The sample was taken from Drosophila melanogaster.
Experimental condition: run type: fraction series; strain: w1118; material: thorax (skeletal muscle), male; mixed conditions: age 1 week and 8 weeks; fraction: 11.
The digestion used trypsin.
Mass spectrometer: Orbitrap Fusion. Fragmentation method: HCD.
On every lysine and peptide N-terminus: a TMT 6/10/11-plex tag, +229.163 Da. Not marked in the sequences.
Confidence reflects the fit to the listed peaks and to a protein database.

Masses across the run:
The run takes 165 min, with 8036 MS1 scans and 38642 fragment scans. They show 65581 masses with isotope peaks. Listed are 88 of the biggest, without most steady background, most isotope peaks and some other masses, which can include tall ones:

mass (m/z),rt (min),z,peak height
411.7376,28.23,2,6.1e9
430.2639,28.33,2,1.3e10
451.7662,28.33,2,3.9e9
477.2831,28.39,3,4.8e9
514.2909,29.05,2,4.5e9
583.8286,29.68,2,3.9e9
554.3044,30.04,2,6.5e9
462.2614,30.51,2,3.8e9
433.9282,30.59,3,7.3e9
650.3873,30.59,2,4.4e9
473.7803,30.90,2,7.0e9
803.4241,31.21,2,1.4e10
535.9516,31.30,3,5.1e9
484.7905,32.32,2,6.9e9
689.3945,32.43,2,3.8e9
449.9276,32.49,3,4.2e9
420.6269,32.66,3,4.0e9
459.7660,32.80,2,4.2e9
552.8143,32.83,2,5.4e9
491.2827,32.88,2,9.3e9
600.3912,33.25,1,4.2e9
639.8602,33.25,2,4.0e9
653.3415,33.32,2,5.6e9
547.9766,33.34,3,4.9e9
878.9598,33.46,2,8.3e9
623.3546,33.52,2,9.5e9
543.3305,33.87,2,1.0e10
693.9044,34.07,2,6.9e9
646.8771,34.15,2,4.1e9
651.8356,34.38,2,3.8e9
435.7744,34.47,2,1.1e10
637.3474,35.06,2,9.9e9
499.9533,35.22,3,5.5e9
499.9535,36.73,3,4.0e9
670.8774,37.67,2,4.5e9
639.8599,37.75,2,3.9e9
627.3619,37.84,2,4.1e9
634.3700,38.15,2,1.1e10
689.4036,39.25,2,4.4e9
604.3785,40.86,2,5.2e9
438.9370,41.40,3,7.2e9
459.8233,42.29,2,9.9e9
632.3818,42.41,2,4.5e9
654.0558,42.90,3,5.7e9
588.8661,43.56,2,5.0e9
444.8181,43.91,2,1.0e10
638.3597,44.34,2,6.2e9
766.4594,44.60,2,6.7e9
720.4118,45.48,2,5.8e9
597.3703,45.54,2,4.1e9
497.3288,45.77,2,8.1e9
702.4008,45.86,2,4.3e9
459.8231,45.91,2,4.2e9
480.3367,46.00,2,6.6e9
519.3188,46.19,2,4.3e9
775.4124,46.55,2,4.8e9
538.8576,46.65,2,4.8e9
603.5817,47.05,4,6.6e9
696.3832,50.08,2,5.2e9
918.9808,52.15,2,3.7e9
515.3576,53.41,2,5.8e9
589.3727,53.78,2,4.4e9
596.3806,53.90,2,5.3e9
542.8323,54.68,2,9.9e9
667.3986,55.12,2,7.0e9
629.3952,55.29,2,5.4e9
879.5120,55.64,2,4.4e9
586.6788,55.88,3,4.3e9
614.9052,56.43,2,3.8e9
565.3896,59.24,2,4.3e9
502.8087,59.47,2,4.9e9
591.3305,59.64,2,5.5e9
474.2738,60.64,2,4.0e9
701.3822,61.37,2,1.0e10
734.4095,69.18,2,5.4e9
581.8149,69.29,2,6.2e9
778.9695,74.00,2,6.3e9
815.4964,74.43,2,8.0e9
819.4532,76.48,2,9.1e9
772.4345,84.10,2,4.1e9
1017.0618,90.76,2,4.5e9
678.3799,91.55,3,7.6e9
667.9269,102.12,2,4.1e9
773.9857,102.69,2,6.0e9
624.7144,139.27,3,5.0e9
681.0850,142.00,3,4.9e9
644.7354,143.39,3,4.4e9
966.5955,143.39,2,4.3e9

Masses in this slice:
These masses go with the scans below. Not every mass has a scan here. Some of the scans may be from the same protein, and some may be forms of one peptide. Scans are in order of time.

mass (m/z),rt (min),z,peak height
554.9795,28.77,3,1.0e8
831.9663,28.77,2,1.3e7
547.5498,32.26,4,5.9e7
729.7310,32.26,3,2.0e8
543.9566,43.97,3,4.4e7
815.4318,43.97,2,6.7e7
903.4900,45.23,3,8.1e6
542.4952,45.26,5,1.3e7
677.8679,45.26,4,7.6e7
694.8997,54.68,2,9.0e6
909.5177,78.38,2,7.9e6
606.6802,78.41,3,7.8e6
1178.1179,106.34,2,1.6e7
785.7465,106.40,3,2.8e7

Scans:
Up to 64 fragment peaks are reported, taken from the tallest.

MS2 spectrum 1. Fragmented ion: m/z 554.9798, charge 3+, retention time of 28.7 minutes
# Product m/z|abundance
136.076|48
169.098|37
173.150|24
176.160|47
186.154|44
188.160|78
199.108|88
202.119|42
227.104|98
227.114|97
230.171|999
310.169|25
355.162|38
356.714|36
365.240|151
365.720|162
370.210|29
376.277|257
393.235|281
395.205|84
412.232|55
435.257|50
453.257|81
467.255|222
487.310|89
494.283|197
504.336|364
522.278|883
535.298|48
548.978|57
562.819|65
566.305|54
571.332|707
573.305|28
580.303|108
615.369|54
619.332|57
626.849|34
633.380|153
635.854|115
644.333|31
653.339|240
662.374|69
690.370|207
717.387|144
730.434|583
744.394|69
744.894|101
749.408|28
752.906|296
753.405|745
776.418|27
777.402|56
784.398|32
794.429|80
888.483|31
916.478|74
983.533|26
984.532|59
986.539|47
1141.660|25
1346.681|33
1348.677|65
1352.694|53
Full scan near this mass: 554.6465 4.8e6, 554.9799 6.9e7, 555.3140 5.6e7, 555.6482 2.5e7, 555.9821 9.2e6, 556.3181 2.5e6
Candidates, best first: {"YEPASRPEQK": "confident"}
Source protein: SAXO downstream of blistered (Sdb, A1Z9M5)
Fragment ions: 376.277 (y1) | 504.336 (y2) | 633.380 (y3) | 730.434 (y4) | 365.720 (y4(2+)) | 1141.660 (y8) | 571.332 (y8(2+)) | 635.854 (y9(2+)) | 393.235 (b1) | 522.278 (b2) | 619.332 (b3) | 690.370 (b4) | 777.402 (b5) | 467.255 (b6(2+)) | 580.303 (b8(2+)) | 644.333 (b9(2+)) | 487.310 (y2-NH3) | 615.369 (y3-H2O) | 356.714 (y4-H2O(2+)) | 435.257 (y5-NH3(2+)) | 562.819 (y8-NH3(2+)) | 626.849 (y9-H2O(2+)) | 916.478 (b6-NH3) | 365.240 (a1) | 494.283 (a2) | 662.374 (a4) | 749.408 (a5) | 548.978 (precursor-H2O(3+)) | 169.098 (internal-PA) | 199.108 (internal-EP-CO) | 227.104 (internal-EP) | 355.162 (internal-PEQ) | 412.232 (internal-PASR) | 136.076 (immonium Y) | 230.171 (whole tag)

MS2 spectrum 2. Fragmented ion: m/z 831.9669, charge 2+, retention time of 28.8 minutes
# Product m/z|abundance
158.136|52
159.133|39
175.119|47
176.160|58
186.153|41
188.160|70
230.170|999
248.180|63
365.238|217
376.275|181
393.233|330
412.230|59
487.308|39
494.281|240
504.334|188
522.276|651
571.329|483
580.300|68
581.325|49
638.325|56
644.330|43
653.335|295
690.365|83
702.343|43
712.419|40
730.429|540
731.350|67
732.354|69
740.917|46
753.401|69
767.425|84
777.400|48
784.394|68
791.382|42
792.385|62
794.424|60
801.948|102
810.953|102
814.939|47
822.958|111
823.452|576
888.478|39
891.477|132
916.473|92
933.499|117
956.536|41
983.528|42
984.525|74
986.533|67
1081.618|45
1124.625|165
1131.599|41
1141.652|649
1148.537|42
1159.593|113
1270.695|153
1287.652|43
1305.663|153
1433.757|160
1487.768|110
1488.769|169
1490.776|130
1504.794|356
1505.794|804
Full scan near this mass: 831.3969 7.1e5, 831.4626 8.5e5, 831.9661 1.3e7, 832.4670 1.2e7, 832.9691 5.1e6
The same neutral mass as scan 1, in a different charge state and at about the same time. The peaks in common include scan 1's b5, b8(2+), b9(2+), y1, y2, y4, y8 and y8(2+).
Candidates, best first: {"YEPASRPEQK": "confident"}
Source protein: SAXO downstream of blistered (Sdb, A1Z9M5)
Fragment ions: 376.275 (y1) | 504.334 (y2) | 730.429 (y4) | 1141.652 (y8) | 571.329 (y8(2+)) | 1270.695 (y9) | 393.233 (b1) | 522.276 (b2) | 690.365 (b4) | 777.400 (b5) | 933.499 (b6) | 1159.593 (b8) | 580.300 (b8(2+)) | 1287.652 (b9) | 644.330 (b9(2+)) | 487.308 (y2-NH3) | 712.419 (y4-H2O) | 956.536 (y6-NH3) | 1124.625 (y8-NH3) | 916.473 (b6-NH3) | 365.238 (a1) | 494.281 (a2) | 1131.599 (a8) | 822.958 (precursor-H2O(2+)) | 823.452 (precursor-NH3(2+)) | 412.230 (internal-PASR) | 638.325 (internal-PASRPE) | 230.170 (whole tag)

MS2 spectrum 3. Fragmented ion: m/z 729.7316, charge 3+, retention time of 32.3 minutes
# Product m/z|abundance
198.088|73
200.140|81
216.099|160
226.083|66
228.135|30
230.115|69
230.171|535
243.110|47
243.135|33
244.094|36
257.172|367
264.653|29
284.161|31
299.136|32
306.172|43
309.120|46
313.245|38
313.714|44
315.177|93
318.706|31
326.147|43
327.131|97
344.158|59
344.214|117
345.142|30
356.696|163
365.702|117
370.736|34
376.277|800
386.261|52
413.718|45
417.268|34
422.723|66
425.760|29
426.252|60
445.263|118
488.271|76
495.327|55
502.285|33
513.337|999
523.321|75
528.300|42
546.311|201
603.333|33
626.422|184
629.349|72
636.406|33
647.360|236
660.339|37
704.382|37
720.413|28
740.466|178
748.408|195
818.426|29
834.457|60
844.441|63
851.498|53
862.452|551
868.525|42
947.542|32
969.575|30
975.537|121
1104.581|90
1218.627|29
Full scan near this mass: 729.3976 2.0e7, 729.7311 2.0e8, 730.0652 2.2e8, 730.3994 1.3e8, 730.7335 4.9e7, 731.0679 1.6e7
Candidates, best first: {"NTTTTNIENTQNIHK": "confident"}
Source protein: SAXO downstream of blistered (Sdb, A1Z9M5)
Fragment ions: 376.277 (y1) | 513.337 (y2) | 257.172 (y2(2+)) | 626.422 (y3) | 313.714 (y3(2+)) | 740.466 (y4) | 370.736 (y4(2+)) | 868.525 (y5) | 969.575 (y6) | 344.214 (b1) | 445.263 (b2) | 546.311 (b3) | 647.360 (b4) | 748.408 (b5) | 862.452 (b6) | 975.537 (b7) | 1104.581 (b8) | 1218.627 (b9) | 495.327 (y2-H2O) | 851.498 (y5-NH3) | 426.252 (y5-NH3(2+)) | 528.300 (b3-H2O) | 629.349 (b4-H2O) | 844.441 (b6-H2O) | 417.268 (a2) | 720.413 (a5) | 834.457 (a6) | 947.542 (a7) | 198.088 (internal-TN-H2O) | 200.140 (internal-NI-CO) | 216.099 (internal-TN) | 226.083 (internal-EN-H2O) | 228.135 (internal-NI) | 230.115 (internal-TQ) | 243.110 (internal-QN) | 243.135 (internal-IE) | 244.094 (internal-EN) | 326.147 (internal-NTQ-H2O) | 327.131 (internal-ENT-H2O) | 344.158 (internal-NTQ) | 345.142 (internal-ENT) | 230.171 (whole tag)

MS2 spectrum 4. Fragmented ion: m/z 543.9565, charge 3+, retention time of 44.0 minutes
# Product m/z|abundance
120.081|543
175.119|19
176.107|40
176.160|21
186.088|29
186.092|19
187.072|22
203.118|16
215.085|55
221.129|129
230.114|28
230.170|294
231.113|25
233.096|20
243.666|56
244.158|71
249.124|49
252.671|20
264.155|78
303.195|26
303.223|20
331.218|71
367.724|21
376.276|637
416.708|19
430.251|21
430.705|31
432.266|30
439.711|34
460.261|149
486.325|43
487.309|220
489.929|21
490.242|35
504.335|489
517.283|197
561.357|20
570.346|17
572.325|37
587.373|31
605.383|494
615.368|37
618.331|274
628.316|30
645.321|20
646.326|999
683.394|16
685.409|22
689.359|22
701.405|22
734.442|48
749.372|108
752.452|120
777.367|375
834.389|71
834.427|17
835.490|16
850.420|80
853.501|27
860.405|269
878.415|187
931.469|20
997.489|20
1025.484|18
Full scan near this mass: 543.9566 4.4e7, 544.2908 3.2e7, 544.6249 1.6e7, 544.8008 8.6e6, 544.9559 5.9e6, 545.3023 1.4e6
Candidates, best first: {"TEGEMTFTQK": "confident"}
Source protein: SAXO downstream of blistered (Sdb, A1Z9M5)
Fragment ions: 376.276 (y1) | 504.335 (y2) | 252.671 (y2(2+)) | 605.383 (y3) | 303.195 (y3(2+)) | 752.452 (y4) | 853.501 (y5) | 331.218 (b1) | 460.261 (b2) | 517.283 (b3) | 646.326 (b4) | 777.367 (b5) | 878.415 (b6) | 1025.484 (b7) | 486.325 (y2-H2O) | 487.309 (y2-NH3) | 244.158 (y2-NH3(2+)) | 587.373 (y3-H2O) | 734.442 (y4-H2O) | 367.724 (y4-H2O(2+)) | 835.490 (y5-H2O) | 628.316 (b4-H2O) | 860.405 (b6-H2O) | 303.223 (a1) | 432.266 (a2) | 618.331 (a4) | 749.372 (a5) | 850.420 (a6) | 997.489 (a7) | 187.072 (internal-EG) | 215.085 (internal-MT-H2O) | 221.129 (internal-TF-CO) | 230.114 (internal-TQ) | 231.113 (internal-TF-H2O) | 233.096 (internal-MT) | 249.124 (internal-TF) | 120.081 (immonium F) | 230.170 (whole tag)

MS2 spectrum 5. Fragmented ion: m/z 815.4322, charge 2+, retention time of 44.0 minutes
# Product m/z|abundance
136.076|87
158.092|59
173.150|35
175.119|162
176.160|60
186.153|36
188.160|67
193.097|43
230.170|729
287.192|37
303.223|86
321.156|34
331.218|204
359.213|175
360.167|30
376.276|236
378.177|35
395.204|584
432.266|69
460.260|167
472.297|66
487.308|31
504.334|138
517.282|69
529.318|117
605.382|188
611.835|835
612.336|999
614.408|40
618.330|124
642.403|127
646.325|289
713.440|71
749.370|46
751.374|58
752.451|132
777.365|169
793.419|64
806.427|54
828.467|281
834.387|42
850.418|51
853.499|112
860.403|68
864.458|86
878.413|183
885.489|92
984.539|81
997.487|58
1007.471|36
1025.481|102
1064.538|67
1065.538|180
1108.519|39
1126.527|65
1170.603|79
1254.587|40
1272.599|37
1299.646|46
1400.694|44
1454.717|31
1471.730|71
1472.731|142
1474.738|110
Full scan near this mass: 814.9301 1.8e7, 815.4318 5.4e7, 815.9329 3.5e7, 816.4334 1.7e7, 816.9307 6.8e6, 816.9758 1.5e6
The same neutral mass as scan 4, at another charge and at about the same time. The peaks in common include scan 4's b5, b6, b7, y1, y2, y3, y4 and y5.
Candidates, best first: {"TEGEMTFTQK": "confident"}
Source protein: SAXO downstream of blistered (Sdb, A1Z9M5)
Fragment ions: 376.276 (y1) | 504.334 (y2) | 605.382 (y3) | 752.451 (y4) | 853.499 (y5) | 984.539 (y6) | 1170.603 (y8) | 1299.646 (y9) | 331.218 (b1) | 460.260 (b2) | 517.282 (b3) | 646.325 (b4) | 777.365 (b5) | 878.413 (b6) | 1025.481 (b7) | 1126.527 (b8) | 1254.587 (b9) | 487.308 (y2-NH3) | 860.403 (b6-H2O) | 1007.471 (b7-H2O) | 1108.519 (b8-H2O) | 303.223 (a1) | 432.266 (a2) | 618.330 (a4) | 749.370 (a5) | 850.418 (a6) | 997.487 (a7) | 806.427 (precursor-H2O(2+)) | 230.170 (whole tag)

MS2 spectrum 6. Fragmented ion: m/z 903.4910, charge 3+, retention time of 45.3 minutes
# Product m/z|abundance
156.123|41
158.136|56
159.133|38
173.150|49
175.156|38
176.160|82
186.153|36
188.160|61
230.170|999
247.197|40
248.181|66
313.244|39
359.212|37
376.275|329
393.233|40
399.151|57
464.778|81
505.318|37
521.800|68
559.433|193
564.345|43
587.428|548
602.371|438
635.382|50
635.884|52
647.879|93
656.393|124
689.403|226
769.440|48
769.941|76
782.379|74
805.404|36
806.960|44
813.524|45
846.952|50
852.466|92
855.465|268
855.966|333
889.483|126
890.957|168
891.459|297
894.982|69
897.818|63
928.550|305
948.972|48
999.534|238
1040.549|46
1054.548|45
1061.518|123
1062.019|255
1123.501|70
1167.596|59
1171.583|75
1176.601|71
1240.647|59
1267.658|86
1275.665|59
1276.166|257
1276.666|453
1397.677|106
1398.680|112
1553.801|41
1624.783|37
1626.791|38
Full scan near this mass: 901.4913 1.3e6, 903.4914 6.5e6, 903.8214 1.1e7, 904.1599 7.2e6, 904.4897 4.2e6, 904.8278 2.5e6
Candidates, best first: {"KPEDNLRPEGDFYSPEK": "confident"}
Source protein: SAXO downstream of blistered (Sdb, A1Z9M5)
Fragment ions: 376.275 (y1) | 505.318 (y2) | 602.371 (y3) | 689.403 (y4) | 852.466 (y5) | 999.534 (y6) | 1171.583 (y8) | 1397.677 (y10) | 890.957 (y13(2+)) | 1061.518 (y16(2+)) | 587.428 (b1) | 813.524 (b3) | 928.550 (b4) | 464.778 (b4(2+)) | 521.800 (b5(2+)) | 656.393 (b7(2+)) | 769.440 (b9(2+)) | 855.465 (b11(2+)) | 647.879 (b7-NH3(2+)) | 846.952 (b11-NH3(2+)) | 559.433 (a1) | 897.818 (precursor-NH3(3+)) | 399.151 (internal-PEGD) | 230.170 (whole tag) | 769.941 (b9(2+) M+1) | 855.966 (b11(2+) M+1) | 891.459 (y13(2+) M+1) | 1062.019 (y16(2+) M+1) | 1398.680 (y10 M+1)

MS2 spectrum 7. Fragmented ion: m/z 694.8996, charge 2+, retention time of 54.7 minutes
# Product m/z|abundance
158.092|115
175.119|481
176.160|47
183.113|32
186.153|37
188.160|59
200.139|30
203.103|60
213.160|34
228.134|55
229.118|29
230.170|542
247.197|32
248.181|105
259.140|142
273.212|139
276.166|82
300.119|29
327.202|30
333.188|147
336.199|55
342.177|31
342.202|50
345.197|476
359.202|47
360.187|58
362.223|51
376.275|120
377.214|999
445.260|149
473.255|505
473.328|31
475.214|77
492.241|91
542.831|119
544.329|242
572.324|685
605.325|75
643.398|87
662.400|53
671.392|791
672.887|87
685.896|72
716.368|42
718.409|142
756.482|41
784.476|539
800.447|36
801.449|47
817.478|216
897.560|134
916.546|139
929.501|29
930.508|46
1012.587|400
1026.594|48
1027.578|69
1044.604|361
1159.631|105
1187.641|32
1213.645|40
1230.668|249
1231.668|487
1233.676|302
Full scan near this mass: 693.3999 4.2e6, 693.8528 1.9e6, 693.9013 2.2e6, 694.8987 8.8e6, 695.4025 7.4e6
Candidates, best first: {"DQVVLLDTTR": "confident"}
Source protein: receptor protein-tyrosine kinase (Eph, Q9V4E5)
Fragment ions: 175.119 (y1) | 276.166 (y2) | 377.214 (y3) | 492.241 (y4) | 605.325 (y5) | 718.409 (y6) | 817.478 (y7) | 916.546 (y8) | 1044.604 (y9) | 345.197 (b1) | 473.255 (b2) | 572.324 (b3) | 671.392 (b4) | 784.476 (b5) | 897.560 (b6) | 1012.587 (b7) | 158.092 (y1-NH3) | 259.140 (y2-NH3) | 359.202 (y3-H2O) | 360.187 (y3-NH3) | 475.214 (y4-NH3) | 800.447 (y7-NH3) | 1026.594 (y9-H2O) | 1027.578 (y9-NH3) | 445.260 (a2) | 544.329 (a3) | 643.398 (a4) | 756.482 (a5) | 685.896 (precursor-H2O(2+)) | 200.139 (internal-QV-CO) | 203.103 (internal-TT) | 213.160 (internal-VL) | 228.134 (internal-QV) | 229.118 (internal-LD) | 327.202 (internal-QVV) | 342.202 (internal-LLD) | 230.170 (whole tag)

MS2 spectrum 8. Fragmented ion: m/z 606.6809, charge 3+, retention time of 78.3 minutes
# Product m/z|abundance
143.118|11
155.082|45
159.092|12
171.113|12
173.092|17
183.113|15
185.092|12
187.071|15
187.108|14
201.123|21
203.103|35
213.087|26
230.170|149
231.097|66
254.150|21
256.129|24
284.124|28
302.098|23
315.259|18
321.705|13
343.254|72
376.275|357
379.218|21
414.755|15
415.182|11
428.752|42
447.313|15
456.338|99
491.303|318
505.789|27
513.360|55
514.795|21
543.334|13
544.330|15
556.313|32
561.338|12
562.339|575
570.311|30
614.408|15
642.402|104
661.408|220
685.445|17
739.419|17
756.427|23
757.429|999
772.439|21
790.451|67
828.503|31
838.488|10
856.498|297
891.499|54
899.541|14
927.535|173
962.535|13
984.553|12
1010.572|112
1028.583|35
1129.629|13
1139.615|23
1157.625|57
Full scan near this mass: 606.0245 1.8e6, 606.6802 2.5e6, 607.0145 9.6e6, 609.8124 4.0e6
Candidates, best first: {"LLGEDVATEVADK": "confident"}
Source protein: Aspartyl-tRNA synthetase, mitochondrial, isoform D (AspRS-m, M9PDL2)
Fragment ions: 376.275 (y1) | 491.303 (y2) | 562.339 (y3) | 661.408 (y4) | 790.451 (y5) | 891.499 (y6) | 962.535 (y7) | 343.254 (b1) | 456.338 (b2) | 513.360 (b3) | 642.402 (b4) | 757.429 (b5) | 856.498 (b6) | 927.535 (b7) | 1028.583 (b8) | 1157.625 (b9) | 544.330 (y3-H2O) | 772.439 (y5-H2O) | 739.419 (b5-H2O) | 838.488 (b6-H2O) | 1010.572 (b8-H2O) | 1139.615 (b9-H2O) | 315.259 (a1) | 614.408 (a4) | 828.503 (a6) | 899.541 (a7) | 1129.629 (a9) | 143.118 (internal-LG-CO) | 155.082 (internal-AT-H2O) | 171.113 (internal-LG) | 173.092 (internal-AT) | 187.071 (internal-GE) | 203.103 (internal-TE-CO) | 213.087 (internal-TE-H2O) | 231.097 (internal-TE) | 302.098 (internal-GED) | 415.182 (internal-LGED) | 230.170 (whole tag)

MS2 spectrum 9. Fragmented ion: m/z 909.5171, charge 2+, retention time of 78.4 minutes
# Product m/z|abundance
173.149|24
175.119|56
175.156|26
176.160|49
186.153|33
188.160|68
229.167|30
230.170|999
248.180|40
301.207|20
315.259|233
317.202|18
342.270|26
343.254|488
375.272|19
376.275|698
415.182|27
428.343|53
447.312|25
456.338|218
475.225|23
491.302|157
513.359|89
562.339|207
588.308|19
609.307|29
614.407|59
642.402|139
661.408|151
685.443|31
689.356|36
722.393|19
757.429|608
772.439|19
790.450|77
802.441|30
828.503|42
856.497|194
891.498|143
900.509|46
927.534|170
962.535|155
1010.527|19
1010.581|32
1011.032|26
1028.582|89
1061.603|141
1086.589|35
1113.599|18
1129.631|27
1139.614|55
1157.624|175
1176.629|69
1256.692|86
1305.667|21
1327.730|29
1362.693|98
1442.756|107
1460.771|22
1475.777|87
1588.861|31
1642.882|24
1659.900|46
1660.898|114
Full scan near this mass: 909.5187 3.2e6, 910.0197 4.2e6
The same neutral mass as scan 8, in a different charge state and at about the same time. Shared peaks include that scan's b9, y1, y2, y3, y4, y5, y6 and y7.
Candidates, best first: {"LLGEDVATEVADK": "confident"}
Source protein: Aspartyl-tRNA synthetase, mitochondrial, isoform D (AspRS-m, M9PDL2)
Fragment ions: 376.275 (y1) | 491.302 (y2) | 562.339 (y3) | 661.408 (y4) | 790.450 (y5) | 891.498 (y6) | 962.535 (y7) | 1061.603 (y8) | 1176.629 (y9) | 1305.667 (y10) | 1362.693 (y11) | 1475.777 (y12) | 343.254 (b1) | 456.338 (b2) | 513.359 (b3) | 642.402 (b4) | 757.429 (b5) | 856.497 (b6) | 927.534 (b7) | 1028.582 (b8) | 1157.624 (b9) | 1256.692 (b10) | 1327.730 (b11) | 1442.756 (b12) | 772.439 (y5-H2O) | 1139.614 (b9-H2O) | 315.259 (a1) | 428.343 (a2) | 614.407 (a4) | 828.503 (a6) | 1129.631 (a9) | 900.509 (precursor-H2O(2+)) | 415.182 (internal-LGED) | 230.170 (whole tag)

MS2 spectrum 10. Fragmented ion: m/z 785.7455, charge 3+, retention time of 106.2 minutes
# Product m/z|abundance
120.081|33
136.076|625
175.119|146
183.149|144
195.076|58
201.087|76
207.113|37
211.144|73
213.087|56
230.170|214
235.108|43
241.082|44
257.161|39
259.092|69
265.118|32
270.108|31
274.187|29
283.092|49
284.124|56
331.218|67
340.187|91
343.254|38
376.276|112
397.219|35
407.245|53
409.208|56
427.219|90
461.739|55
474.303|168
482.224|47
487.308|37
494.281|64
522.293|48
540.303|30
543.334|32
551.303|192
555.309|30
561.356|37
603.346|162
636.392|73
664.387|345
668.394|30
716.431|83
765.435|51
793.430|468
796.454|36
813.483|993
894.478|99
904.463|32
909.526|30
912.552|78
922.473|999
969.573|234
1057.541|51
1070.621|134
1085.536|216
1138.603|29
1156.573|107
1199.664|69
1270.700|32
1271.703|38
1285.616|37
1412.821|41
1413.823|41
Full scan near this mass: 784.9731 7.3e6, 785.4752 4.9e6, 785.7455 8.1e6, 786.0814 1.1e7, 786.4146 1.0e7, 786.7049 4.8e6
Candidates, best first: {"TYGLEEYAETGVPIESIVR": "confident"}
Source protein: Aspartyl-tRNA synthetase, mitochondrial, isoform D (AspRS-m, M9PDL2)
Fragment ions: 175.119 (y1) | 274.187 (y2) | 474.303 (y4) | 603.346 (y5) | 716.431 (y6) | 813.483 (y7) | 407.245 (y7(2+)) | 912.552 (y8) | 969.573 (y9) | 1070.621 (y10) | 1199.664 (y11) | 1270.700 (y12) | 331.218 (b1) | 494.281 (b2) | 551.303 (b3) | 664.387 (b4) | 793.430 (b5) | 922.473 (b6) | 1085.536 (b7) | 1156.573 (b8) | 1285.616 (b9) | 257.161 (y2-NH3) | 796.454 (y7-NH3) | 904.463 (b6-H2O) | 636.392 (a4) | 765.435 (a5) | 894.478 (a6) | 1057.541 (a7) | 183.149 (internal-PI-CO) | 201.087 (internal-AE) | 207.113 (internal-YA-CO) | 211.144 (internal-PI) | 235.108 (internal-YA) | 241.082 (internal-EE-H2O) | 259.092 (internal-EE) | 340.187 (internal-PIE) | 427.219 (internal-PIES) | 540.303 (internal-PIESI) | 136.076 (immonium Y) | 230.170 (whole tag) | 1271.703 (y12 M+1)

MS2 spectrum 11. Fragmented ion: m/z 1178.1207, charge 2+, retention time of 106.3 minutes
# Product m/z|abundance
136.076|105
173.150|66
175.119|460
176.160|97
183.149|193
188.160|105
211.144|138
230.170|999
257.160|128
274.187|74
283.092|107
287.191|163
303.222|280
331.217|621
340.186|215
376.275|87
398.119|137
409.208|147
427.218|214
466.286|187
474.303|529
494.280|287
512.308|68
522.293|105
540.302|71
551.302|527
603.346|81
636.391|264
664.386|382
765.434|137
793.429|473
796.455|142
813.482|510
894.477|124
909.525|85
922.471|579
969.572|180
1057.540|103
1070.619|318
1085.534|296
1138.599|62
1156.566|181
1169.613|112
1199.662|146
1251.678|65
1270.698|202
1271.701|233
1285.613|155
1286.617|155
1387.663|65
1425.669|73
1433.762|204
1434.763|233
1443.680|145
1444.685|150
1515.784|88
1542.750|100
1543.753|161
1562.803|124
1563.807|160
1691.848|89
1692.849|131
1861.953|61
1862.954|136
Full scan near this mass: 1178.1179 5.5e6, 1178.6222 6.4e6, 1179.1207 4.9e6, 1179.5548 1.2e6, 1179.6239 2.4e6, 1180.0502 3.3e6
Same neutral mass as scan 10, at another charge and at about the same time. Shared peaks include that scan's y2, y4, y5, y7, y9, y10, y11 and y12.
Candidates, best first: {"TYGLEEYAETGVPIESIVR": "confident"}
Source protein: Aspartyl-tRNA synthetase, mitochondrial, isoform D (AspRS-m, M9PDL2)
Fragment ions: 175.119 (y1) | 274.187 (y2) | 474.303 (y4) | 603.346 (y5) | 813.482 (y7) | 969.572 (y9) | 1070.619 (y10) | 1199.662 (y11) | 1270.698 (y12) | 1433.762 (y13) | 1562.803 (y14) | 1691.848 (y15) | 1861.953 (y17) | 331.217 (b1) | 494.280 (b2) | 551.302 (b3) | 664.386 (b4) | 793.429 (b5) | 922.471 (b6) | 1085.534 (b7) | 1156.566 (b8) | 1285.613 (b9) | 1443.680 (b11) | 1542.750 (b12) | 257.160 (y2-NH3) | 796.455 (y7-NH3) | 1425.669 (b11-H2O) | 303.222 (a1) | 466.286 (a2) | 636.391 (a4) | 765.434 (a5) | 894.477 (a6) | 1057.540 (a7) | 1169.613 (precursor-NH3(2+)) | 183.149 (internal-PI-CO) | 211.144 (internal-PI) | 340.186 (internal-PIE) | 427.218 (internal-PIES) | 540.302 (internal-PIESI) | 136.076 (immonium Y) | 230.170 (whole tag) | 1271.701 (y12 M+1) | 1286.617 (b9 M+1) | 1434.763 (y13 M+1) | 1444.685 (b11 M+1) | 1543.753 (b12 M+1) | 1563.807 (y14 M+1) | 1692.849 (y15 M+1) | 1862.954 (y17 M+1)

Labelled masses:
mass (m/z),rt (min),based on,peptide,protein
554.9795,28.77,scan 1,YEPASRPEQK,Sdb
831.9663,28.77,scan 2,YEPASRPEQK,Sdb
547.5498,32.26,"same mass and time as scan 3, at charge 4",NTTTTNIENTQNIHK,Sdb
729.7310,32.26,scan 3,NTTTTNIENTQNIHK,Sdb
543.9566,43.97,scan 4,TEGEMTFTQK,Sdb
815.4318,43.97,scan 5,TEGEMTFTQK,Sdb
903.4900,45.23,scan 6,KPEDNLRPEGDFYSPEK,Sdb
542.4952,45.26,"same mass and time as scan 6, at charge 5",KPEDNLRPEGDFYSPEK,Sdb
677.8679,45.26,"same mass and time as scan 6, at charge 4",KPEDNLRPEGDFYSPEK,Sdb
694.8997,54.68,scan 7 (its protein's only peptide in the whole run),DQVVLLDTTR,Eph (rests on one peptide)
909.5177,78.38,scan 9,LLGEDVATEVADK,AspRS-m
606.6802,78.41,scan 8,LLGEDVATEVADK,AspRS-m
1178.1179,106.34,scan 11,TYGLEEYAETGVPIESIVR,AspRS-m
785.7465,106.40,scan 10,TYGLEEYAETGVPIESIVR,AspRS-m

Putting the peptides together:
- Scans 1, 2, 3, 4, 5 and 6: 4 peptides of SAXO downstream of blistered (Sdb, A1Z9M5). These scans cover residues 3118-3134, 3340-3349, 3386-3395 and 3594-3608 of its 4012 residues.
- Scans 8, 9, 10 and 11: 2 peptides of Aspartyl-tRNA synthetase, mitochondrial, isoform D (AspRS-m, M9PDL2). These scans cover residues 510-528 and 824-836 of its 1139 residues.